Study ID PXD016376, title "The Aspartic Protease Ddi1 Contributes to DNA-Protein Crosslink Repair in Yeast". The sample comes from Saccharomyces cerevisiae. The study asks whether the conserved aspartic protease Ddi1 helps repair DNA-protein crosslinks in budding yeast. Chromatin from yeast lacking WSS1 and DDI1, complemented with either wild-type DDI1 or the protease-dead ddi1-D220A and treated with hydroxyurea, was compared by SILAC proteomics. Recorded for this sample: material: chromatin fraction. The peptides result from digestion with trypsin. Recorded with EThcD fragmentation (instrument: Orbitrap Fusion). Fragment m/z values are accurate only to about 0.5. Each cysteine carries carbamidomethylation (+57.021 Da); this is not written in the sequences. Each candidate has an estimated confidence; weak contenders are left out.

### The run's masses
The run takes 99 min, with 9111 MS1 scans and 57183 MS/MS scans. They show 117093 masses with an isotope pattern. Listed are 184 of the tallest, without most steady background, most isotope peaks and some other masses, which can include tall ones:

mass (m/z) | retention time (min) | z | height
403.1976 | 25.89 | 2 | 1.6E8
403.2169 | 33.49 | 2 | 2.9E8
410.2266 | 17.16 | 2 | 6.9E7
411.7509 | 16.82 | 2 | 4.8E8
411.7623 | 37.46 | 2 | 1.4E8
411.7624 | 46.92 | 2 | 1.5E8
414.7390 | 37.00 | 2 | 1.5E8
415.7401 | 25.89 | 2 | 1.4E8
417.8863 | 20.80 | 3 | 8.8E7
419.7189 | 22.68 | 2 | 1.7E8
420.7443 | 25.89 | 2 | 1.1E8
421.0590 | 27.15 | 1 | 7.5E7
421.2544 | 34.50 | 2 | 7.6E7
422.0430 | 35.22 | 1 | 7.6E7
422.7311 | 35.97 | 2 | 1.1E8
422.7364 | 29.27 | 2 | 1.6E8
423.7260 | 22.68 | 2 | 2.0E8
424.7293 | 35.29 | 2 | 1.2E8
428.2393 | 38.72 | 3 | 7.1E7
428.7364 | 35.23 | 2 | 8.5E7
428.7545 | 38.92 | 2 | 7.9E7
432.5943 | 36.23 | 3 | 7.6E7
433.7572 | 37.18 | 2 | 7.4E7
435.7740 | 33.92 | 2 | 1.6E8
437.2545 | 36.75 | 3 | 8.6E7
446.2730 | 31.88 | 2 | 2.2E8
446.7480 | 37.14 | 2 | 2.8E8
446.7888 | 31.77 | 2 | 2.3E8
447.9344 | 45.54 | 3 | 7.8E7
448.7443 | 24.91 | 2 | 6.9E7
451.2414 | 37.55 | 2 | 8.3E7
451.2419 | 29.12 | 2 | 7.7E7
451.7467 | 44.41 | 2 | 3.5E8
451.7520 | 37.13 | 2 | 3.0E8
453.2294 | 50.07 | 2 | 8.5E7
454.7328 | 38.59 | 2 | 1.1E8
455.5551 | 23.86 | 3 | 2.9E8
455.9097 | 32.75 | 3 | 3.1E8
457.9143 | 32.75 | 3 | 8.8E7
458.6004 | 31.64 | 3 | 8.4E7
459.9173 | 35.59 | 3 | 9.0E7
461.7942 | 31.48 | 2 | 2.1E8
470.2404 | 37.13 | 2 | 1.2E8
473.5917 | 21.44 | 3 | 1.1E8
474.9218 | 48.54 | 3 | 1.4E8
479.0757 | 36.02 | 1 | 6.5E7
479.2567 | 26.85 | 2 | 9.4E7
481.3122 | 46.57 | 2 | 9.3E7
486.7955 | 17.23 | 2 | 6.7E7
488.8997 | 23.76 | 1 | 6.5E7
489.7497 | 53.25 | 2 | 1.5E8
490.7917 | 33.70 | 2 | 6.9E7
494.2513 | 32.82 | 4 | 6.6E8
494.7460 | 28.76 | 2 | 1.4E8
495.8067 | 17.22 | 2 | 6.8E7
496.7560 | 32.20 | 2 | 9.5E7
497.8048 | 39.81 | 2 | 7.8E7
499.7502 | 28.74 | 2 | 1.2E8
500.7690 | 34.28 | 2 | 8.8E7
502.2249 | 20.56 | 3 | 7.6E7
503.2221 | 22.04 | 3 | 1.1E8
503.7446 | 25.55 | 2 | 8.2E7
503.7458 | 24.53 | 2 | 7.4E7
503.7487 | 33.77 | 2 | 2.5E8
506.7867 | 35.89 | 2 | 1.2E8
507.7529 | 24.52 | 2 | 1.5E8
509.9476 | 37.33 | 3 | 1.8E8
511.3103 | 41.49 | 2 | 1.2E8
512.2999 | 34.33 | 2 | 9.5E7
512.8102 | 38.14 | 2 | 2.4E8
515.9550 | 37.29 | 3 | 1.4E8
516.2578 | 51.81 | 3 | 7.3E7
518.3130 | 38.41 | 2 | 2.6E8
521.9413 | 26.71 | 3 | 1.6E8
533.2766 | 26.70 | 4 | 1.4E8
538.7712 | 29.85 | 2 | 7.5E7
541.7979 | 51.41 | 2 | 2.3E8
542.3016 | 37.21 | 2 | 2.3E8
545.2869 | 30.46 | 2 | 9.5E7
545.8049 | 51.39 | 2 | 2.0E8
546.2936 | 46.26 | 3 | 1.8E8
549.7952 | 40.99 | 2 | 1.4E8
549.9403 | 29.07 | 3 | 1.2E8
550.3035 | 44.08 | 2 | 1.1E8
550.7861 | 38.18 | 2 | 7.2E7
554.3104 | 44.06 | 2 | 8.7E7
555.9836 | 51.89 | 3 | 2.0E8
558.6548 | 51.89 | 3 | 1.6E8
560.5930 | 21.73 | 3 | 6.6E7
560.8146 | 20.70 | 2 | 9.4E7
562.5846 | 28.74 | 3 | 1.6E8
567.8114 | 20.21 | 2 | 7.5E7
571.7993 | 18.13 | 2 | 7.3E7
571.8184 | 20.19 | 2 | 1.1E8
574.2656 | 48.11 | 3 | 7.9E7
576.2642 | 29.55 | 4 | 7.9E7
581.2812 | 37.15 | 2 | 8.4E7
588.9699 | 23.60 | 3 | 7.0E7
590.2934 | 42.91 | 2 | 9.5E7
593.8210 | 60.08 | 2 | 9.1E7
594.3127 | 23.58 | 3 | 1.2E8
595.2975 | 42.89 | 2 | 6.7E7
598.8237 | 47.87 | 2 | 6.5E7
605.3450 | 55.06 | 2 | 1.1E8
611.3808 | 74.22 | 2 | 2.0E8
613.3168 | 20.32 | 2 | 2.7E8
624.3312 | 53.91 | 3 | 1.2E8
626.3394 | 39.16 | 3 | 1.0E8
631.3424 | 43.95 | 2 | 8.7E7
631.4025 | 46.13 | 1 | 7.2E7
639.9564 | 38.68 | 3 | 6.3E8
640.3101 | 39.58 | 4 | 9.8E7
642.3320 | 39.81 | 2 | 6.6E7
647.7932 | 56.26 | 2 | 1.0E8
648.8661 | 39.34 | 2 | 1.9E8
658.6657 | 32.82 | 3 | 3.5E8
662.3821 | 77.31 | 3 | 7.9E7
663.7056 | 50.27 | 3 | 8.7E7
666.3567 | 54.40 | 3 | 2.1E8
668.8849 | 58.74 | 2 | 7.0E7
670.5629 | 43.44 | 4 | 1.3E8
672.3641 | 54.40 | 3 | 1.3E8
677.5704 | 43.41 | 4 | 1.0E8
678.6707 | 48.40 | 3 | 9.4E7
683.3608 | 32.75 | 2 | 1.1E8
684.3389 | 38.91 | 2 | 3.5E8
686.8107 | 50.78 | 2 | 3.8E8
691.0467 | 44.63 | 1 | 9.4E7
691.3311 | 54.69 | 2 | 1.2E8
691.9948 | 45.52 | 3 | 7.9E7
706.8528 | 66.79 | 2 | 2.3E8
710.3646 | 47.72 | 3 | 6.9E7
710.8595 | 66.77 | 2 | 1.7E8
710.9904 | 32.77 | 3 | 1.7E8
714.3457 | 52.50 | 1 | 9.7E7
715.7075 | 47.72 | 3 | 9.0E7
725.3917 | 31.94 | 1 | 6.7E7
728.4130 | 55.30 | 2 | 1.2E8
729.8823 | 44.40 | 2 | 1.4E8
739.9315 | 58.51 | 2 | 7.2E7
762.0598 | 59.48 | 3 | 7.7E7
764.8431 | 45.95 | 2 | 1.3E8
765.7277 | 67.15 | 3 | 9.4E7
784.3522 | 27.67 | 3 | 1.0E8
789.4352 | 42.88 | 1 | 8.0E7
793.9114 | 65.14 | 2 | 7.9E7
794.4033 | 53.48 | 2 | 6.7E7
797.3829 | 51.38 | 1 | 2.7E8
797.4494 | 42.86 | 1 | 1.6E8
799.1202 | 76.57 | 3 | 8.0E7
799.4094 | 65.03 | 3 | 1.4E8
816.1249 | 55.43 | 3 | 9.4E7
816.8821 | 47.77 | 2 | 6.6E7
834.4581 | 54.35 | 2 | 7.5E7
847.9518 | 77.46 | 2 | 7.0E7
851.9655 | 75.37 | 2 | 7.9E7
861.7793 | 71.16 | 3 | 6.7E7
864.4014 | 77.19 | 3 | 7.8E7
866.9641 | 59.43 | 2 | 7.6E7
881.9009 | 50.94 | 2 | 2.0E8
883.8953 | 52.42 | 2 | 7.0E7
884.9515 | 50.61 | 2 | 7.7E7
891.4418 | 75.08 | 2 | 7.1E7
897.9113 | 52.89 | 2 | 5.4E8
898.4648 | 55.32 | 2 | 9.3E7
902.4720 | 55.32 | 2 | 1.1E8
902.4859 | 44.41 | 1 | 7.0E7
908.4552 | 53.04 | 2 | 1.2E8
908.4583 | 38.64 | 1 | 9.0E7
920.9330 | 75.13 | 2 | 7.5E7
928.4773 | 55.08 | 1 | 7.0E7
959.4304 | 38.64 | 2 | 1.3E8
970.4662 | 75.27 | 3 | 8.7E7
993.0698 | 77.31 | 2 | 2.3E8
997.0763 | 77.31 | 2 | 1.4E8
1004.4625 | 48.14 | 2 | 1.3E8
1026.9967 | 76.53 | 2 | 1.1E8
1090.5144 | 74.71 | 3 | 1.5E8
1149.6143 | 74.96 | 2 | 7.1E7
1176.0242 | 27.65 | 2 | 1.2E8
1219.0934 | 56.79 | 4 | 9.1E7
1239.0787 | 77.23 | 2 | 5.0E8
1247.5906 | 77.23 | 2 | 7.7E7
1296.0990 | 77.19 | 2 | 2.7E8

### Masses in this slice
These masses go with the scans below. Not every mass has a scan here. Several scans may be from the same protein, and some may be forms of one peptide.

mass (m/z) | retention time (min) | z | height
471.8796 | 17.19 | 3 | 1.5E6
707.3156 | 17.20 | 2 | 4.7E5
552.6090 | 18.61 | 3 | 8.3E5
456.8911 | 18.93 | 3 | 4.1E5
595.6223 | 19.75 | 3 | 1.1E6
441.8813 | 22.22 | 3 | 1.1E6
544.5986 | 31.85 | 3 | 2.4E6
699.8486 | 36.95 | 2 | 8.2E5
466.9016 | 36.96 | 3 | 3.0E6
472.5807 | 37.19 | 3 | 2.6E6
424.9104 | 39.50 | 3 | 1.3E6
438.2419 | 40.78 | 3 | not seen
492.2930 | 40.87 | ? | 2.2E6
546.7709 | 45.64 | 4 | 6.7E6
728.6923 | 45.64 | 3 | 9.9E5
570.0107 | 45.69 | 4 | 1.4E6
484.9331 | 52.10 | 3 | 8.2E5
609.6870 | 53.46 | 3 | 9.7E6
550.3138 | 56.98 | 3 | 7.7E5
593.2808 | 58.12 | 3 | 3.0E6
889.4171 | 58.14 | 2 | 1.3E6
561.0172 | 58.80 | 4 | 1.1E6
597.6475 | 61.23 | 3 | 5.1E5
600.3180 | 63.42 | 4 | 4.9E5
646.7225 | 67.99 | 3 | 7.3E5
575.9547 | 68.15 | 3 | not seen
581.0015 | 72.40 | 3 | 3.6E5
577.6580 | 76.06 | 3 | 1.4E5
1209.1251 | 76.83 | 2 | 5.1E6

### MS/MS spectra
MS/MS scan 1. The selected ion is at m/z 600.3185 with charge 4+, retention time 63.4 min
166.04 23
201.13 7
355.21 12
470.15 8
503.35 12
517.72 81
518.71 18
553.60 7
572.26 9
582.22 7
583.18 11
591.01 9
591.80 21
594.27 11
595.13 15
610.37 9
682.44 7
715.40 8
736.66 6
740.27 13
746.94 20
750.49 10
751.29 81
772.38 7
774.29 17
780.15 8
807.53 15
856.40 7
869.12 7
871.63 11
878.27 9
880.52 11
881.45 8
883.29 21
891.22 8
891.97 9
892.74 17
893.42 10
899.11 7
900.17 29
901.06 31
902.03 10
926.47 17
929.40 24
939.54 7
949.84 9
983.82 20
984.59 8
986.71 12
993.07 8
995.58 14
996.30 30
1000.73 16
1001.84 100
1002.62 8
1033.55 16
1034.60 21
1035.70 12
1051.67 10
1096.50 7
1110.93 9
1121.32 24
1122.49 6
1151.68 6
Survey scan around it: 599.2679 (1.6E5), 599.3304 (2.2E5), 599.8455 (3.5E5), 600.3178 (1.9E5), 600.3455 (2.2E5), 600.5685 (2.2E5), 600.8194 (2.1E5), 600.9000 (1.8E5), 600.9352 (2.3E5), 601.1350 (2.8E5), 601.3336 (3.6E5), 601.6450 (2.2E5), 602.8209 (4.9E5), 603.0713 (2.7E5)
Assigned peaks: 572.26 [z10++]; 949.84 [z17++]; 993.07 [z18++]; 856.40 [c7]; 996.30 [c18++]; 1121.32 [c20++]; 926.47 [a8]
Putative peptide: YYASQIIDAVDSLHNIGIIHR
Match confidence: high
Other candidates: none
Protein: Serine/threonine-protein kinase PKH1 (PKH1, Q03407)

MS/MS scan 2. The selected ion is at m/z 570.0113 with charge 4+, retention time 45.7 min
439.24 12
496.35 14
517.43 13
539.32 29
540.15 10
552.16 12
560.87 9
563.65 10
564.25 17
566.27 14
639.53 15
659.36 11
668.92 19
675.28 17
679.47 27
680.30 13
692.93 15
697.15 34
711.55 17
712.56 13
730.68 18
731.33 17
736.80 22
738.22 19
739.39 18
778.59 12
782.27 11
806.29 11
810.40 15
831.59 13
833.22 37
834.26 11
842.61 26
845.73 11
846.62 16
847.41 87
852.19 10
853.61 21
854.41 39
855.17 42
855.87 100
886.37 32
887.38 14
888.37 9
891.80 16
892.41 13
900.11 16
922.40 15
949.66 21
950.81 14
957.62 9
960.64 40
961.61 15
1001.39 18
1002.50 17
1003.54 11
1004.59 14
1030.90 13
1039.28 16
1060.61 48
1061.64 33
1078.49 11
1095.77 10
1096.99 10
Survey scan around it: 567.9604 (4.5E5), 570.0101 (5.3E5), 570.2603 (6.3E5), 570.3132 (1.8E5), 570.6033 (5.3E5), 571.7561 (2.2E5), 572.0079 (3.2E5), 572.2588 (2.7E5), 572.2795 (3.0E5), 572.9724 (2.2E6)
Assigned peaks: 675.28 [y5]; 957.62 [y15++]; 496.35 [z4]; 659.36 [z5]; 806.29 [z6]; 639.53 [z10++]; 697.15 [z11++]; 778.59 [z12++]; 842.61 [z13++]; 900.11 [z14++]; 949.66 [z15++]; 1095.77 [z17++]; 886.37 [c7]; 1001.39 [c8]; 679.47 [c11++]; 960.64 [c15++]; 1060.61 [c17++]
Putative peptide: AEYVDQYDAERDFYHSLR
Match confidence: very high
Other candidates: none
Protein: DNA-directed RNA polymerase III subunit RPC1 (RPO31, P04051)

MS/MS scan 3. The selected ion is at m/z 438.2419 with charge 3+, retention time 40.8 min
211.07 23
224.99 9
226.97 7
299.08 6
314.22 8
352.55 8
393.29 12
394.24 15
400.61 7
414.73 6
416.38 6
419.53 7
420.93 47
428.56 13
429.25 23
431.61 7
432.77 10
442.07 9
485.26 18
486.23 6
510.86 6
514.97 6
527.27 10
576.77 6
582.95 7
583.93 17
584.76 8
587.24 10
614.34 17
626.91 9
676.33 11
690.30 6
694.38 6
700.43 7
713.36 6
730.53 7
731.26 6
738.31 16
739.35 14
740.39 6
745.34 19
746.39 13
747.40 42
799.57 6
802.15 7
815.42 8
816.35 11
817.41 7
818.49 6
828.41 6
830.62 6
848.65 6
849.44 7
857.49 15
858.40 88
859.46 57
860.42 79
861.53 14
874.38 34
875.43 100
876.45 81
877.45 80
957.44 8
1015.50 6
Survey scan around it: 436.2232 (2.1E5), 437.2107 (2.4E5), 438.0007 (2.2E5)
Assigned peaks: 587.24 [z5]; 700.43 [z6]; 799.57 [z7]; 1015.50 [z9]; 527.27 [b10++]; 583.93 [b11++]; 614.34 [c6]; 828.41 [c8]; 957.44 [c9]; 485.26 [y4-NH3]
Putative peptide: SGHSEVITELLK
Match confidence: high
Other candidates: none
Protein: Phosphate system positive regulatory protein PHO81 (PHO81, P17442)

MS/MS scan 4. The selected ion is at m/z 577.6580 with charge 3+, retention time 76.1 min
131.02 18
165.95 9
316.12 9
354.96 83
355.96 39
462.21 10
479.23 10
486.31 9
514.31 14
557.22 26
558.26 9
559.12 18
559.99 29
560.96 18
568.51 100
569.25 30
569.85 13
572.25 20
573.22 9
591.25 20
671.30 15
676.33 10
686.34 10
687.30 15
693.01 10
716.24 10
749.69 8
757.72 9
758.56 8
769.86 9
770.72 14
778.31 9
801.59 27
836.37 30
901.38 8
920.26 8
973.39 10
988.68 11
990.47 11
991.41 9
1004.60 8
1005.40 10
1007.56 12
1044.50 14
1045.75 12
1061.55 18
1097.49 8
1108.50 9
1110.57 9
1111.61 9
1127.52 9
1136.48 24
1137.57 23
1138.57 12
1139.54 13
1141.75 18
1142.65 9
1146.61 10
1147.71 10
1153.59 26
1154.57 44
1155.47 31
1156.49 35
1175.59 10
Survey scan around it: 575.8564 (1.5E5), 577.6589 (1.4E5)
Assigned peaks: 557.22 [z5]; 671.30 [z6]; 1141.75 [z10]; 801.59 [z14++]; 316.12 [b3]; 462.21 [c4]; 591.25 [c5]; 1061.55 [c9]; 1175.59 [c10]; 131.02 [c1 or z1]; 687.30 [b6 or y6]; 1044.50 [y9 or b9]
Putative peptide: ISDEELMLLNLISLK
Match confidence: high
Other candidates: none
Protein: Exocyst complex component EXO84 (EXO84, P38261)

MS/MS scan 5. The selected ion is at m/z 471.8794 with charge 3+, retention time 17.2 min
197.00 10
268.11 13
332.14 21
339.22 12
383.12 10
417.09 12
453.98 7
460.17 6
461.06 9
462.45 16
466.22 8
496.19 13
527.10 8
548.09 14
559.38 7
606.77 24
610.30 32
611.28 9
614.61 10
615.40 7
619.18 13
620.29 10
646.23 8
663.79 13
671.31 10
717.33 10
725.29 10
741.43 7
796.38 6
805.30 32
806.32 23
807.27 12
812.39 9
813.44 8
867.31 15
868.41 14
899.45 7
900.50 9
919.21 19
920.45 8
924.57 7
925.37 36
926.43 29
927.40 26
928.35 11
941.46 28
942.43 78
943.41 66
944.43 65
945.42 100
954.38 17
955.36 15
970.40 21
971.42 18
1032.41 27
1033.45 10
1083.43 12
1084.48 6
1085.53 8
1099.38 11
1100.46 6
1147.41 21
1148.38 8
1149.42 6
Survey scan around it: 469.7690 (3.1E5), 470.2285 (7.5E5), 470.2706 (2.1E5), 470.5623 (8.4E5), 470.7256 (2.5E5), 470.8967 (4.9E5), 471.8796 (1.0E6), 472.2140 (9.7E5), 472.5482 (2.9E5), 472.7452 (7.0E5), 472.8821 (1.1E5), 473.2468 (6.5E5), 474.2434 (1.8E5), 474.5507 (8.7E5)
Assigned peaks: 741.43 [y6]; 812.39 [y7]; 970.40 [y9]; 1099.38 [y10]; 268.11 [z2]; 383.12 [z3]; 496.19 [z4]; 610.30 [z5]; 725.29 [z6]; 796.38 [z7]; 867.31 [z8]; 954.38 [z9]; 1083.43 [z10]; 606.77 [z11++]; 663.79 [z12++]; 332.14 [c3]; 461.06 [c4]; 548.09 [c5]; 619.18 [c6]; 805.30 [c8]; 919.21 [c9]; 1032.41 [c10]; 1147.41 [c11]
Putative peptide: ANEESAADNLDHK
Match confidence: very high
Other candidates: none
Protein: Chromatin structure-remodeling complex subunit RSC9 (RSC9, Q03124)

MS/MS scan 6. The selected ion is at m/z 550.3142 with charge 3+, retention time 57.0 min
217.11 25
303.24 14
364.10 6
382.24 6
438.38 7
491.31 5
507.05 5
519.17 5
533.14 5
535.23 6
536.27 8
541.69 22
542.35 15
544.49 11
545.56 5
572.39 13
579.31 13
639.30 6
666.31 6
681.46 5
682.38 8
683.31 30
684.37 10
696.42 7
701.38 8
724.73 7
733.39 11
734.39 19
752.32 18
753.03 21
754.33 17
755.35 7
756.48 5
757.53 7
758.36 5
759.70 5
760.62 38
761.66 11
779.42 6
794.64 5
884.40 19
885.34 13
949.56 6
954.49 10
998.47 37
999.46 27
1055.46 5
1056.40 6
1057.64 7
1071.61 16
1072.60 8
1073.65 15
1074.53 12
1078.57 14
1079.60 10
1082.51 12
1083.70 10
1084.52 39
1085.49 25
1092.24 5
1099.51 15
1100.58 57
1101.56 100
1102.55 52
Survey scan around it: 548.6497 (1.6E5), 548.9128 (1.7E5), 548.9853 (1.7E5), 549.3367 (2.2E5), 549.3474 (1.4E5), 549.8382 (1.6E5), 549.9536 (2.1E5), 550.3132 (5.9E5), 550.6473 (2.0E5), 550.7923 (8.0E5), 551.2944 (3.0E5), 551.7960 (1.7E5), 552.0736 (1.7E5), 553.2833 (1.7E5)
Assigned peaks: 572.39 [z5]; 701.38 [z6]; 1071.61 [z10]; 536.27 [z10++]; 303.24 [c2]; 579.31 [c4]; 666.31 [c5]; 779.42 [c6]; 949.56 [c8]; 1078.57 [c9]; 734.39 [a6]; 760.62 [c13++ or y13++]
Putative peptide: ERLYSILGELTINK
Match confidence: very high
Other candidates: none
Protein: rDNA transcriptional regulator POL5 (POL5, P39985)

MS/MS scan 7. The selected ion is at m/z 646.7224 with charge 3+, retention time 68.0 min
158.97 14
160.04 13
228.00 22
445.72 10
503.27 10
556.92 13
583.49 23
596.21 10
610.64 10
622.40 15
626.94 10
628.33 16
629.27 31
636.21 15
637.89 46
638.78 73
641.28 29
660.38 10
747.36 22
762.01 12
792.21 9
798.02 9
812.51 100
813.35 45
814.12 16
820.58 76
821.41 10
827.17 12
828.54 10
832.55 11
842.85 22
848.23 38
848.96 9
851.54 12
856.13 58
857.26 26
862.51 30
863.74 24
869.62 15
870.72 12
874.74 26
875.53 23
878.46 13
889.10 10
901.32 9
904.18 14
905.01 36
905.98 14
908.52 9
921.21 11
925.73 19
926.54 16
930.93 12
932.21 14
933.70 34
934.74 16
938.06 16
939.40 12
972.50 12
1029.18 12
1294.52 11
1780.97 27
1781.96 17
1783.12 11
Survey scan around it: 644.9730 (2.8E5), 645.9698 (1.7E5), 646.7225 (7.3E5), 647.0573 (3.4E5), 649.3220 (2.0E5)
Assigned peaks: 747.36 [y13++]; 820.58 [y14++]; 856.13 [y15++]; 158.97 [z1]; 628.33 [z5]; 812.51 [z14++]; 848.23 [z15++]; 905.01 [z16++]; 228.00 [b2]; 901.32 [c8]; 1780.97 [c16]; 641.28 [p-NH3+++]
Putative peptide: NIAFPELVTPVIISLRR
Match confidence: high
Other candidates: none
Protein: Nucleolar complex protein 2 (NOC2, P39744)

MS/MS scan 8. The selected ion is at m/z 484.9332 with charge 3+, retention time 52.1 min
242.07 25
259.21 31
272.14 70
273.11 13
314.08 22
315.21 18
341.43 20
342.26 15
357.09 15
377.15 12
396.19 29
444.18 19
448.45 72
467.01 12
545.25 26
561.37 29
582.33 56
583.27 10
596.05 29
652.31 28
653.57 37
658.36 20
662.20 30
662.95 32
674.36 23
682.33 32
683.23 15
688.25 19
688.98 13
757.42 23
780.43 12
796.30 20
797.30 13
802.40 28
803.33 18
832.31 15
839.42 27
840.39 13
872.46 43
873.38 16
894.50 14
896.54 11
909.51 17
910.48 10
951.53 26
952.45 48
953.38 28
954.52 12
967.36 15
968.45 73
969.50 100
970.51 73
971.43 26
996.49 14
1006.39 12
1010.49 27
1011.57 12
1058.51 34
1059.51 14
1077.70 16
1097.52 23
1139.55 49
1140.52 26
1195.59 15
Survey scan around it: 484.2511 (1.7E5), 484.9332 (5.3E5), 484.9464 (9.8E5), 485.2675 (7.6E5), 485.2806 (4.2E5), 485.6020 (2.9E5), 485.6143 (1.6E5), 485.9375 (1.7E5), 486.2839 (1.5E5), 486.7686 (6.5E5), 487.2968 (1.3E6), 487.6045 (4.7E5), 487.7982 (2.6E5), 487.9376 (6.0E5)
Assigned peaks: 561.37 [y5]; 674.36 [y6]; 315.21 [z3]; 444.18 [z4]; 545.25 [z5]; 658.36 [z6]; 757.42 [z7]; 872.46 [z8]; 1058.51 [z9]; 1195.59 [z10]; 242.07 [b2]; 259.21 [c2]; 396.19 [c3]; 582.33 [c4]; 796.30 [c6]; 909.51 [c7]; 1010.49 [c8]; 1139.55 [c9]; 652.31 [a5]; 662.20 [c11++ or z11++]
Putative peptide: LQHWDVLTELAK
Match confidence: very high
Other candidates: none
Protein: SAGA complex/NuA4 acetyltransferase complex subunit TRA1 (TRA1, P38811)

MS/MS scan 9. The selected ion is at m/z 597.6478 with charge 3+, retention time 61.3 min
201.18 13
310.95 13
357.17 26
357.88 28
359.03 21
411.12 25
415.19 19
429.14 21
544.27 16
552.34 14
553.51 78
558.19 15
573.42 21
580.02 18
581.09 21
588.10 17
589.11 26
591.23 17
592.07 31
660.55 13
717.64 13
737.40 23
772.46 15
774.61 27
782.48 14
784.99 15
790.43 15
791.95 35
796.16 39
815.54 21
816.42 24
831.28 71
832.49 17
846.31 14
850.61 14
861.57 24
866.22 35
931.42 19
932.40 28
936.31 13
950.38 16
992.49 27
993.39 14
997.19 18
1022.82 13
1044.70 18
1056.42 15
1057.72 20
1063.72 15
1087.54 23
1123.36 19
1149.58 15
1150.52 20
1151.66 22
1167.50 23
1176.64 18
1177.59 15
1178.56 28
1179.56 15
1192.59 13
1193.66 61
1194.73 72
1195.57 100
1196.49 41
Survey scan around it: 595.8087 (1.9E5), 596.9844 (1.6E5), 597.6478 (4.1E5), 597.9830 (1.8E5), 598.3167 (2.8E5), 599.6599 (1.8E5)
Assigned peaks: 992.49 [y8]; 782.48 [y13++]; 429.14 [z4]; 558.19 [z5]; 861.57 [z7]; 553.51 [z9++]; 357.17 [b3]; 816.42 [c7]; 931.42 [c8]; 1087.54 [c9]; 544.27 [c9++]; 774.61 [z13++ or c13++]; 831.28 [c14++ or z14++]
Putative peptide: NLESLIEDRFEALNK
Match confidence: high
Other candidates: none
Protein: Ubiquitin ligase-binding protein BUL2 (BUL2, Q03758)

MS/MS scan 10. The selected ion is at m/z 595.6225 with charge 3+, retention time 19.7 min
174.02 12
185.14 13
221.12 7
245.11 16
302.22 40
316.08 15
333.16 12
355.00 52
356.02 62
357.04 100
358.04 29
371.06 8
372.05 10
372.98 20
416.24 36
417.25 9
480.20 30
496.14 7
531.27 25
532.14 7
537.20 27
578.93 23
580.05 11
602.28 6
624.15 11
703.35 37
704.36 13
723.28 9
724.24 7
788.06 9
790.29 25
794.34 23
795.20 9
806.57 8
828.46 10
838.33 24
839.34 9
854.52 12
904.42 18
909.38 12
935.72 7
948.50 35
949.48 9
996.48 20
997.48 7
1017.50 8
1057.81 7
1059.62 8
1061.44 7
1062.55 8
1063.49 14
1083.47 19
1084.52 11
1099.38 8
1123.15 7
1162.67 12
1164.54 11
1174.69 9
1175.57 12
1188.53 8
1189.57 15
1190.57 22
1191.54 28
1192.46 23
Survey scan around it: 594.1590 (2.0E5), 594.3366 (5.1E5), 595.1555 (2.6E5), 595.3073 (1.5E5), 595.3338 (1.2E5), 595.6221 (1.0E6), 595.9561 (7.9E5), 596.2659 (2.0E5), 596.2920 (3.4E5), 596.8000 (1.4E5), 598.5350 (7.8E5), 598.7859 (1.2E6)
Assigned peaks: 496.14 [y4]; 1099.38 [y11]; 333.16 [z3]; 480.20 [z4]; 537.20 [z5]; 624.15 [z6]; 723.28 [z7]; 838.33 [z8]; 909.38 [z9]; 996.48 [z10]; 1083.47 [z11]; 174.02 [c1]; 302.22 [c2]; 416.24 [c3]; 531.27 [c4]; 602.28 [c5]; 703.35 [c6]; 790.29 [c7]; 948.50 [c9]; 1063.49 [c10]; 1162.67 [c11]; 245.11 [y2-NH3]
Putative peptide: RKNDATSSADVSGFSSR
Match confidence: very high
Other candidates: none
Protein: rRNA-processing protein EBP2 (EBP2, P36049)

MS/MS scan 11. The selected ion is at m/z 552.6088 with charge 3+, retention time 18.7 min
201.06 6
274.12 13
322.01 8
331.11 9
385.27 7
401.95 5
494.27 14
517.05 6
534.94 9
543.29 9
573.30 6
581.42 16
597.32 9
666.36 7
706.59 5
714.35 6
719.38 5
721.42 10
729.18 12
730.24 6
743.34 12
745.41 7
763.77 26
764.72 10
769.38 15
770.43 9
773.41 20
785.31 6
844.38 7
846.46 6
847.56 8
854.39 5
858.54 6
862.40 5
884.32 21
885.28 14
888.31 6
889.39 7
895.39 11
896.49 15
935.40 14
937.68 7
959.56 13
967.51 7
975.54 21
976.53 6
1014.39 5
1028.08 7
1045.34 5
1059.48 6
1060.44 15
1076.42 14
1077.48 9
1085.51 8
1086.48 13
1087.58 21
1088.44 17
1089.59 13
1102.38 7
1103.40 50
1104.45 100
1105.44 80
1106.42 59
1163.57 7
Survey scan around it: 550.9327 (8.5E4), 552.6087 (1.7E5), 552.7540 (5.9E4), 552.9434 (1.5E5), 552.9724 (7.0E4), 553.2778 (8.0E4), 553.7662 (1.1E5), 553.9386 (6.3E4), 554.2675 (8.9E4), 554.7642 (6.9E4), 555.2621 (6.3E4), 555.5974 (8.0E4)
Assigned peaks: 597.32 [y5]; 785.31 [y7]; 331.11 [z3]; 494.27 [z4]; 769.38 [z7]; 884.32 [z8]; 274.12 [c2]; 573.30 [c5]; 773.41 [c7]; 975.54 [c9]; 1076.42 [c10]; 1163.57 [c11]; 763.77 [c14++]
Putative peptide: KKDPSISDSTSYAEK
Match confidence: very high
Other candidates: none
Protein: Protein SFK1 (SFK1, P35735)

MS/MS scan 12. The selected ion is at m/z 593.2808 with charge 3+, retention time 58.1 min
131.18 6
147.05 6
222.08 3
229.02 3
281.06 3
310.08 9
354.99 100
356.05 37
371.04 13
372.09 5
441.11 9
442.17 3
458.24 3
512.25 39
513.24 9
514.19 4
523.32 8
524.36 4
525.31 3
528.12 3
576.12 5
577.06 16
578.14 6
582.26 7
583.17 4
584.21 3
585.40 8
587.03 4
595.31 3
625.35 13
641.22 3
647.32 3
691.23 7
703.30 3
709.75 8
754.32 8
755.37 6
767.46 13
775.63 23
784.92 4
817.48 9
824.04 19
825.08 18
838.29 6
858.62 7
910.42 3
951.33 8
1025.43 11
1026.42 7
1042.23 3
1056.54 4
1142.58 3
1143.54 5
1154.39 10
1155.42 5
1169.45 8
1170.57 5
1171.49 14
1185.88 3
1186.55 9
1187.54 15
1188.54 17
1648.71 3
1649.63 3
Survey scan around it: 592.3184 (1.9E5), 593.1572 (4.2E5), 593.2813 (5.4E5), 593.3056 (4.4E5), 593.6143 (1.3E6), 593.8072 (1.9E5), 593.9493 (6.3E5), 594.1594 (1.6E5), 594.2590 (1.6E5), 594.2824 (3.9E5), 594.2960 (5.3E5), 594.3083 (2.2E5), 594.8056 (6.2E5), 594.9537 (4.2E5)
Assigned peaks: 147.05 [y1]; 310.08 [y2]; 641.22 [y5]; 775.63 [y12++]; 441.11 [z3]; 512.25 [z4]; 625.35 [z5]; 754.32 [z6]; 910.42 [z7]; 767.46 [z12++]; 824.04 [z13++]; 229.02 [b2]; 1025.43 [c8]; 1154.39 [c9]; 1648.71 [c13]
Putative peptide: DIYDDTERELAFYK
Match confidence: very high
Other candidates: none
Protein: rRNA-processing protein EBP2 (EBP2, P36049)

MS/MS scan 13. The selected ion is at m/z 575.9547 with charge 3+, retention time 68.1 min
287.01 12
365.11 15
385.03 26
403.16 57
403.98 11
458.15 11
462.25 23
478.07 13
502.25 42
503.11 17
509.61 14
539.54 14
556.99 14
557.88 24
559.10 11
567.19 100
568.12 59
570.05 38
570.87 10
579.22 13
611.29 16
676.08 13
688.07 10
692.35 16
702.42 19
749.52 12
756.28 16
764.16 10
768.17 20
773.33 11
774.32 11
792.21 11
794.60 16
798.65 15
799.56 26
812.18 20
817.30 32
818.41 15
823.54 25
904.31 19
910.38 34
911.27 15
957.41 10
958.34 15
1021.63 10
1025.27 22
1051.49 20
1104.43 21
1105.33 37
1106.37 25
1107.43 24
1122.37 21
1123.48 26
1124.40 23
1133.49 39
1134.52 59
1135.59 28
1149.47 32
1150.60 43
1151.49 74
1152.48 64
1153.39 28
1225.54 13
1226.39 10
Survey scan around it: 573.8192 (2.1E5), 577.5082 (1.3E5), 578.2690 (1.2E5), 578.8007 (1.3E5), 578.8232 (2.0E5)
Assigned peaks: 478.07 [y4]; 579.22 [y5]; 692.35 [y6]; 462.25 [z4]; 823.54 [z7]; 910.38 [z8]; 1025.27 [z9]; 1225.54 [z11]; 812.18 [z14++]; 365.11 [c3]; 502.25 [c4]; 702.42 [c6]; 817.30 [c7]; 904.31 [c8]; 1051.49 [c9]
Putative peptide: SLFHSLDSFLTEMAK
Match confidence: very high
Other candidates: none
Protein: Outer spore wall protein 7 (OSW7, P43611)

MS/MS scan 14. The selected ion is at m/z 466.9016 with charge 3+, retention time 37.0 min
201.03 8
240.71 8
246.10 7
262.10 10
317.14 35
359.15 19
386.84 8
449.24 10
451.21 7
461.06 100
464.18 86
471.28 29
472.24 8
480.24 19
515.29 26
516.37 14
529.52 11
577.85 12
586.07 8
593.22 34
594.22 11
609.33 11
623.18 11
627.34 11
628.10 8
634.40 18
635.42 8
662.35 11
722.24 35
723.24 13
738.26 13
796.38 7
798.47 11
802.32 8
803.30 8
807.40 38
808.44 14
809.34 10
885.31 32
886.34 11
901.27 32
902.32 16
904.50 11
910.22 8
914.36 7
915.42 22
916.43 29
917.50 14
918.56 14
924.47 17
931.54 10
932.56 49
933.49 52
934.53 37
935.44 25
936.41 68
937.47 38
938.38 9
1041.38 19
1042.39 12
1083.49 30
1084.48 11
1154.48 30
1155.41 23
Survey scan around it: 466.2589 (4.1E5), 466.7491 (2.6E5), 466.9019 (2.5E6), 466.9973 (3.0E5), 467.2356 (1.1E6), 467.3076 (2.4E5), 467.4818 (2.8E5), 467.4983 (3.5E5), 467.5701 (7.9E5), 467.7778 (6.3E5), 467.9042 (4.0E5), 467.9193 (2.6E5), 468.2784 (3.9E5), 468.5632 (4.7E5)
Assigned peaks: 262.10 [y2]; 738.26 [y6]; 901.27 [y7]; 451.21 [y7++]; 317.14 [z3]; 464.18 [z4]; 593.22 [z5]; 722.24 [z6]; 885.31 [z7]; 1041.38 [z8]; 627.34 [z10++]; 359.15 [c3]; 515.29 [c4]; 807.40 [c6]; 936.41 [c7]; 1083.49 [c8]; 201.03 [a2]; 480.24 [y4 or b4-H2O]; 577.85 [z9++ or c9++]; 1154.48 [c9 or z9]; 461.06 [p-H2O+++]
Putative peptide: EVLRYEEFADK
Match confidence: very high
Other candidates: none
Protein: DNA-directed RNA polymerases I and III subunit RPAC1 (RPC40, P07703)

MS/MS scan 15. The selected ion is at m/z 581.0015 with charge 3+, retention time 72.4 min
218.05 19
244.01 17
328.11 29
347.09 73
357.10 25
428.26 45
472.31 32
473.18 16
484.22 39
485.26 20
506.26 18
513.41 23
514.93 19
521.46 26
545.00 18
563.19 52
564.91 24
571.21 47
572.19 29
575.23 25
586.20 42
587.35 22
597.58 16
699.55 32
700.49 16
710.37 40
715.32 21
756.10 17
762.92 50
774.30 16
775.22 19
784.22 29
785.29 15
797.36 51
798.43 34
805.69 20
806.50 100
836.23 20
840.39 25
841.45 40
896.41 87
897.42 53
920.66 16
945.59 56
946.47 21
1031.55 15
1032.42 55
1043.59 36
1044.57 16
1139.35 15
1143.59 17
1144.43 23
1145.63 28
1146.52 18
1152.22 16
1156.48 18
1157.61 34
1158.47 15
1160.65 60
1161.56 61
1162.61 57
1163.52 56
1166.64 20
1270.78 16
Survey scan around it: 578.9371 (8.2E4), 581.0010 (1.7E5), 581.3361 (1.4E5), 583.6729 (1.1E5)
Assigned peaks: 715.32 [y6]; 1161.56 [y10]; 244.01 [z2]; 357.10 [z3]; 472.31 [z4]; 586.20 [z5]; 699.55 [z6]; 945.59 [z8]; 1032.42 [z9]; 1145.63 [z10]; 762.92 [z13++]; 218.05 [c2]; 347.09 [c3]; 484.22 [c4]; 710.37 [c6]; 797.36 [c7]; 896.41 [c8]; 1043.59 [c9]; 1156.48 [c10]; 1270.78 [c11]; 806.50 [c14++ or z14++]
Putative peptide: LSEHILSVFINDILK
Match confidence: very high
Other candidates: none
Protein: Nucleolar pre-ribosomal-associated protein 1 (URB1, P34241)

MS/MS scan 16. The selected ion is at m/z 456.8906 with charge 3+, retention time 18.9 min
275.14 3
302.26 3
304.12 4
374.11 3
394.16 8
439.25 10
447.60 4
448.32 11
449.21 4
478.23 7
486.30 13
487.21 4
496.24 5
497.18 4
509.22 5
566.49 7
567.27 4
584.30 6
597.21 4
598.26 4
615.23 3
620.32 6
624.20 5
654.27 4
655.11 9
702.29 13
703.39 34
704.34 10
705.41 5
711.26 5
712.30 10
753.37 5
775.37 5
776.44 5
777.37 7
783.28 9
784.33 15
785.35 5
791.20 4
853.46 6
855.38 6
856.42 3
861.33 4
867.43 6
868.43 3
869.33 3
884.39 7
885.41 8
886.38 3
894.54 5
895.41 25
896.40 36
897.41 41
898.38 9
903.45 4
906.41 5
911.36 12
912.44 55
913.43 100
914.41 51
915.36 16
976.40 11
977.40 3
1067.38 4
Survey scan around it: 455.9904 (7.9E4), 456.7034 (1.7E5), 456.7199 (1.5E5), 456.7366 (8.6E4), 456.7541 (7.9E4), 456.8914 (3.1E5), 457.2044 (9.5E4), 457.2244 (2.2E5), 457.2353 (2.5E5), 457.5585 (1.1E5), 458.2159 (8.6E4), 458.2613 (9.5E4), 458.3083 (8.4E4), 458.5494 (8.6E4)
Assigned peaks: 275.14 [y2]; 439.25 [y7++]; 486.30 [z4]; 976.40 [z8]; 394.16 [c3]; 509.22 [c4]; 624.20 [c5]
Putative peptide: YGRDDMENIKK
Match confidence: high
Other candidates: none
Protein: ISWI chromatin-remodeling complex ATPase ISW2 (ISW2, Q08773)

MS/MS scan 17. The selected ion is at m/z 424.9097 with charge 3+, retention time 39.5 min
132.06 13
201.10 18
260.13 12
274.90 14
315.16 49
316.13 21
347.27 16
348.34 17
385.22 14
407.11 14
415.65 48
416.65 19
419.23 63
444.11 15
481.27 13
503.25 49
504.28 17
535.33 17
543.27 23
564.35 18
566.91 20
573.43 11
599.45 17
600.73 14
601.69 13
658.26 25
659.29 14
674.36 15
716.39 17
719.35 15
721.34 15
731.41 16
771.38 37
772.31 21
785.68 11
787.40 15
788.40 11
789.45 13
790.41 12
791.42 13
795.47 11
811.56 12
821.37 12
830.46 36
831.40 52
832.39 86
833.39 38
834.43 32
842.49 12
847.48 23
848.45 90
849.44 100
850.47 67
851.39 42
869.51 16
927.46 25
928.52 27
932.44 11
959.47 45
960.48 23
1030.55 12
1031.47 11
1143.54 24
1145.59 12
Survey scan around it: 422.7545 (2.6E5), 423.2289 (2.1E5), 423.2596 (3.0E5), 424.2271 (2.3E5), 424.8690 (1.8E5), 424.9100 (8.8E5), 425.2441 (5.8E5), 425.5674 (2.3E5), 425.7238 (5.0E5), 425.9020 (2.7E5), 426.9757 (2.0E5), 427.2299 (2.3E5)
Assigned peaks: 674.36 [y6]; 787.40 [y7]; 315.16 [z3]; 444.11 [z4]; 543.27 [z5]; 658.26 [z6]; 771.38 [z7]; 927.46 [z8]; 347.27 [c3]; 503.25 [c4]; 731.41 [c6]; 830.46 [c7]; 415.65 [c7++]; 959.47 [c8]; 1143.54 [c10]; 260.13 [c2 or y2]; 1030.55 [y9 or c9]
Putative peptide: ELSRLDVEALK
Match confidence: very high
Other candidates: none
Protein: Cell division control protein 10 (CDC10, P25342)

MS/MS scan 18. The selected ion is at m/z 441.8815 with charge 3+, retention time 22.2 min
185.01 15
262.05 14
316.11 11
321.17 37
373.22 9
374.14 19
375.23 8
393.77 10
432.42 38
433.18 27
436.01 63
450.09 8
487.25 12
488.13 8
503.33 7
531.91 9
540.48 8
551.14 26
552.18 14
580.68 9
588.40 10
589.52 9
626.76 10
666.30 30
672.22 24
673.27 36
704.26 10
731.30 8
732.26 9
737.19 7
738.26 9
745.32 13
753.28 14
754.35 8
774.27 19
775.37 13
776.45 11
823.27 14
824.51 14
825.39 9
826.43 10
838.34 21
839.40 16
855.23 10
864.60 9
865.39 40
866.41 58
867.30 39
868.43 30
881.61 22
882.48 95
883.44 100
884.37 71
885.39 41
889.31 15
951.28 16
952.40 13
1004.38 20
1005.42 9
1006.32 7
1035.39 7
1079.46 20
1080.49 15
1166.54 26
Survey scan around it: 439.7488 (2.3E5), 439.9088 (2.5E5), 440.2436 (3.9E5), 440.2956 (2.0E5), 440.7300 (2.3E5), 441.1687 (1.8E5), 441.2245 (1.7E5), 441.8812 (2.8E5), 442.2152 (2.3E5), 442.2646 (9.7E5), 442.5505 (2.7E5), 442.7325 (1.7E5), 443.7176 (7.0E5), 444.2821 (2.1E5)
Assigned peaks: 262.05 [y2]; 503.33 [y4]; 374.14 [z3]; 487.25 [z4]; 588.40 [z5]; 774.27 [z7]; 889.31 [z8]; 1004.38 [z9]; 580.68 [z10++]; 531.91 [b9++]; 321.17 [c2]; 551.14 [c4]; 666.30 [c5]; 737.19 [c6]; 838.34 [c7]; 951.28 [c8]; 1079.46 [c9]; 1166.54 [c10]; 436.01 [p-H2O+++]
Putative peptide: FRDDDATLQSR
Match confidence: very high
Other candidates: none
Protein: SAGA complex/NuA4 acetyltransferase complex subunit TRA1 (TRA1, P38811)

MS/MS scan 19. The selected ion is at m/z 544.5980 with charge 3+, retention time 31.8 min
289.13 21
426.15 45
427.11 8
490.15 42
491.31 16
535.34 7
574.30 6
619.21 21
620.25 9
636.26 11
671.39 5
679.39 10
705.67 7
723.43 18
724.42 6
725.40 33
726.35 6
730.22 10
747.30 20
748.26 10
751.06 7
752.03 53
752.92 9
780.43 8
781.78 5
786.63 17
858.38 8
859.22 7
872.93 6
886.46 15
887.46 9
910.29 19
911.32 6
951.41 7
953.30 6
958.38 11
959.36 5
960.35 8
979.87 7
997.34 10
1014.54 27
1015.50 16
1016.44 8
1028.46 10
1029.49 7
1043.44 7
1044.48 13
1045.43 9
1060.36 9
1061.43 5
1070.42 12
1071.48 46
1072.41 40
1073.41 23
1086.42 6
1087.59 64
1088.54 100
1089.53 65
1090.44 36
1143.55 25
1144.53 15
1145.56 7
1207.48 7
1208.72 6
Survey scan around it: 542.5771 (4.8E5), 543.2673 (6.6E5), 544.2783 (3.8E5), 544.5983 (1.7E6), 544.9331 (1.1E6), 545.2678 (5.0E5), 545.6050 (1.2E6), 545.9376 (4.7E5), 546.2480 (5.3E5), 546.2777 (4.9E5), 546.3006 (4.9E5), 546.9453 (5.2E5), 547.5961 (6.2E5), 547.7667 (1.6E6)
Assigned peaks: 490.15 [z4]; 619.21 [z5]; 747.30 [z6]; 910.29 [z7]; 997.34 [z8]; 1207.48 [z10]; 289.13 [c2]; 426.15 [c3]; 636.26 [c5]; 723.43 [c6]; 886.46 [c7]; 1014.54 [c8]; 1143.55 [c9]; 752.03 [c12++]
Putative peptide: DRHLPSYQEFPDK
Match confidence: very high
Other candidates: none
Protein: Uncharacterized protein YMR315W (YMR315W, Q04869)

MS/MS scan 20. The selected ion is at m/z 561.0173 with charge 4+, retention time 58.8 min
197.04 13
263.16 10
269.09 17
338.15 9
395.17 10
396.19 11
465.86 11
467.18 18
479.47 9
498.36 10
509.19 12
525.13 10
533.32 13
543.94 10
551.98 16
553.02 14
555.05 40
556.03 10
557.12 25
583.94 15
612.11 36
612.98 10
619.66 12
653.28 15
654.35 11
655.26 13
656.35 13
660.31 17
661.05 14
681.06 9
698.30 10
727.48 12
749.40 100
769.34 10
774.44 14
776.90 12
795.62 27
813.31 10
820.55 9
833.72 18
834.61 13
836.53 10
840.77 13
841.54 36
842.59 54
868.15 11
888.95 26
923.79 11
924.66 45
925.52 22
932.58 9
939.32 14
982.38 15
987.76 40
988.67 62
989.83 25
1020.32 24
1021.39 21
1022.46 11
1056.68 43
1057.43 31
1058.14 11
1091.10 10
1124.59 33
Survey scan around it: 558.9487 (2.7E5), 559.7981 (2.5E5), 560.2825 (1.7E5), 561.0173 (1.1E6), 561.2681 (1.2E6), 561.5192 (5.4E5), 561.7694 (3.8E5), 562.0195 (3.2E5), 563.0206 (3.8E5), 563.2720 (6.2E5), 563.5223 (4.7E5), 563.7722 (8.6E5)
Assigned peaks: 1124.59 [y9]; 932.58 [y15++]; 396.19 [z3]; 467.18 [z4]; 653.28 [z5]; 555.05 [z9++]; 612.11 [z10++]; 924.66 [z15++]; 263.16 [b2]; 395.17 [c3]; 509.19 [c4]; 656.35 [c5]; 769.34 [c6]; 1020.32 [c8]; 795.62 [c13++]; 987.76 [c16++]; 1056.68 [c17++]
Putative peptide: DFDNFINHNLNLDWAQHK
Match confidence: very high
Other candidates: none
Protein: Nucleoporin NIC96 (NIC96, P34077)

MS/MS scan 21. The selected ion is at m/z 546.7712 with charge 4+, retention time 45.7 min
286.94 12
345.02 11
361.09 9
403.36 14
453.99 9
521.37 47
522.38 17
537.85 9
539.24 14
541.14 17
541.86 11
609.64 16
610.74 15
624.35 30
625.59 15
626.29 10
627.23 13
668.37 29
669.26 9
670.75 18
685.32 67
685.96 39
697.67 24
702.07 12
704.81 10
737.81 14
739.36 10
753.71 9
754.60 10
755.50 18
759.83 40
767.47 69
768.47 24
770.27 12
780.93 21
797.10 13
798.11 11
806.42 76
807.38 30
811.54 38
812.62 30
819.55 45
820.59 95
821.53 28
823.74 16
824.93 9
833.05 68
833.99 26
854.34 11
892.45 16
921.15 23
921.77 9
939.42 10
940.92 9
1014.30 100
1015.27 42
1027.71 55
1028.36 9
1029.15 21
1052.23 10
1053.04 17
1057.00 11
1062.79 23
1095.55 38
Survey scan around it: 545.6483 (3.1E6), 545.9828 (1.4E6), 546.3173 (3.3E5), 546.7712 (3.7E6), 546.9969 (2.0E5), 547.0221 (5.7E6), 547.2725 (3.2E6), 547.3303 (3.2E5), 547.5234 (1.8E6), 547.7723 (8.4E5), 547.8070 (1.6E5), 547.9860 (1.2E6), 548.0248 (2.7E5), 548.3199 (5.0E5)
Assigned peaks: 361.09 [y2]; 767.47 [y13++]; 345.02 [z2]; 539.24 [z4]; 626.29 [z5]; 702.07 [z12++]; 759.83 [z13++]; 833.05 [z14++]; 521.37 [c4]; 668.37 [c5]; 854.34 [c7]; 892.45 [c15++]; 921.15 [c16++]; 1014.30 [c17++]
Putative peptide: DKPYFDAEHVIQVSHGWR
Match confidence: very high
Other candidates: none
Protein: Glycerol-1-phosphate phosphohydrolase 2 (GPP2, P40106)

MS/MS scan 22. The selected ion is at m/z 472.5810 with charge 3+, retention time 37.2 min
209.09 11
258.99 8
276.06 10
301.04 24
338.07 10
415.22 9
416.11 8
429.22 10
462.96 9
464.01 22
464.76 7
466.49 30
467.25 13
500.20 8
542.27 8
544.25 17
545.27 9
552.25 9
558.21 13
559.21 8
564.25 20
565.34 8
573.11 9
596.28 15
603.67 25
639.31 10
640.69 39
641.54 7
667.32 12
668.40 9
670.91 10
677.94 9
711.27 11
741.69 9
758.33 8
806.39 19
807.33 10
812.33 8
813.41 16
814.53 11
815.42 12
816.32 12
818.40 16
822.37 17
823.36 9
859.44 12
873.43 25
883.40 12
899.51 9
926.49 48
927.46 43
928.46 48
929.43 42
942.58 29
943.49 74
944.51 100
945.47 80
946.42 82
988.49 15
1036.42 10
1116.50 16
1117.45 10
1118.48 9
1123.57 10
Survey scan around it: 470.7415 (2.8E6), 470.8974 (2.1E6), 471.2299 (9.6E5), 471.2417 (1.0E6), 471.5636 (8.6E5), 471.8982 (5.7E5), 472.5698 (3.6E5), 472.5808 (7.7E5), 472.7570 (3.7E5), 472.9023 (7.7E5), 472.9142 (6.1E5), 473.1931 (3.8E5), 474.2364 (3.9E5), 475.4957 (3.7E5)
Assigned peaks: 338.07 [y6++]; 301.04 [z3]; 429.22 [z4]; 558.21 [z5]; 873.43 [z8]; 1123.57 [z10]; 544.25 [c4]; 758.33 [c6]; 859.44 [c7]; 988.49 [c8]; 1116.50 [c9]
Putative peptide: EFLHTITEQAAR
Match confidence: moderate
Other candidates: none
Protein: Nucleoporin NIC96 (NIC96, P34077), if the peptide is right

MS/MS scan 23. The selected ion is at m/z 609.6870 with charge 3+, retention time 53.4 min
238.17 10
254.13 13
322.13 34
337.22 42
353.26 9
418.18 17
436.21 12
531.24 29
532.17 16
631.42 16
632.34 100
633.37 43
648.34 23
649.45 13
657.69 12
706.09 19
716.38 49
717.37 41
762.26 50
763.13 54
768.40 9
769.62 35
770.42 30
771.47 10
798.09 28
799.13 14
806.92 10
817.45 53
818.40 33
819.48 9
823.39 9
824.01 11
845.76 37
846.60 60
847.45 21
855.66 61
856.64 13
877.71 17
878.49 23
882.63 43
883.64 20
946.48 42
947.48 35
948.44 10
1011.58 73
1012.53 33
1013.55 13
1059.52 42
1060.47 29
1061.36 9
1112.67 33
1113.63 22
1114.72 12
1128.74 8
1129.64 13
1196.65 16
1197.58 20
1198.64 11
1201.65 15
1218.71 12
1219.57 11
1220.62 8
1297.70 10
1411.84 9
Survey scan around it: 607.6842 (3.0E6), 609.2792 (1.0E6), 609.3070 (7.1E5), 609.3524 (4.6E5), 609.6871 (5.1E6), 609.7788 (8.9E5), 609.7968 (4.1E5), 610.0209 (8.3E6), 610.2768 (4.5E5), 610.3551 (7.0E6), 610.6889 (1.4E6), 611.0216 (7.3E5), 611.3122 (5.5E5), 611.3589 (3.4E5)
Assigned peaks: -
Putative peptide: unidentified

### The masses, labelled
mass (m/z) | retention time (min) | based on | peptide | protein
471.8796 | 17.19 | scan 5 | ANEESAADNLDHK | RSC9
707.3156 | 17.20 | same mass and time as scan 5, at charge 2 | ANEESAADNLDHK | RSC9
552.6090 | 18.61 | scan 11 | KKDPSISDSTSYAEK | SFK1
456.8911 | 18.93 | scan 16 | YGRDDMENIKK | ISW2
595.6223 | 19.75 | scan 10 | RKNDATSSADVSGFSSR | EBP2
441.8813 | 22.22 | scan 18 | FRDDDATLQSR | TRA1
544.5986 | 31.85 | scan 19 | DRHLPSYQEFPDK | YMR315W
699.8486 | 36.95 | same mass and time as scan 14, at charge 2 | EVLRYEEFADK | RPC40
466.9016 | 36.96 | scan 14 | EVLRYEEFADK | RPC40
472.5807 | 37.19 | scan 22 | EFLHTITEQAAR (uncertain) | NIC96, if the peptide is right
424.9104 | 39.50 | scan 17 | ELSRLDVEALK | CDC10
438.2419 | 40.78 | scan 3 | SGHSEVITELLK | PHO81
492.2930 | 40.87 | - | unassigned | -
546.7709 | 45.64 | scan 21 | DKPYFDAEHVIQVSHGWR | GPP2
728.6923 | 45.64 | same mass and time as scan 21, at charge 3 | DKPYFDAEHVIQVSHGWR | GPP2
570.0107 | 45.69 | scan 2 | AEYVDQYDAERDFYHSLR | RPO31
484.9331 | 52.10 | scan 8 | LQHWDVLTELAK | TRA1
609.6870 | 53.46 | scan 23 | unassigned | -
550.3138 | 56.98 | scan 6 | ERLYSILGELTINK | POL5
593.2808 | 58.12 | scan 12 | DIYDDTERELAFYK | EBP2
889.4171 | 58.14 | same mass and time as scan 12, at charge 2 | DIYDDTERELAFYK | EBP2
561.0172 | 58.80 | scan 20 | DFDNFINHNLNLDWAQHK | NIC96
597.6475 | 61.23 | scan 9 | NLESLIEDRFEALNK | BUL2
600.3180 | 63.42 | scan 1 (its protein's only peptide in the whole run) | YYASQIIDAVDSLHNIGIIHR | PKH1 (rests on one peptide)
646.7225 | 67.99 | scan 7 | NIAFPELVTPVIISLRR | NOC2
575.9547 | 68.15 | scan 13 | SLFHSLDSFLTEMAK | OSW7
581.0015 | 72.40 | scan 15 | LSEHILSVFINDILK | URB1
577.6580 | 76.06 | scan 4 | ISDEELMLLNLISLK | EXO84
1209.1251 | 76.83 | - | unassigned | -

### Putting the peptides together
- Scans 8 and 18: 2 peptides of SAGA complex/NuA4 acetyltransferase complex subunit TRA1 (TRA1, P38811). These scans cover residues 14-24 and 2740-2751 of its 3744 residues.
- Scans 10 and 12: 2 peptides of rRNA-processing protein EBP2 (EBP2, P36049). These scans cover residues 235-248 and 393-409 of its 427 residues.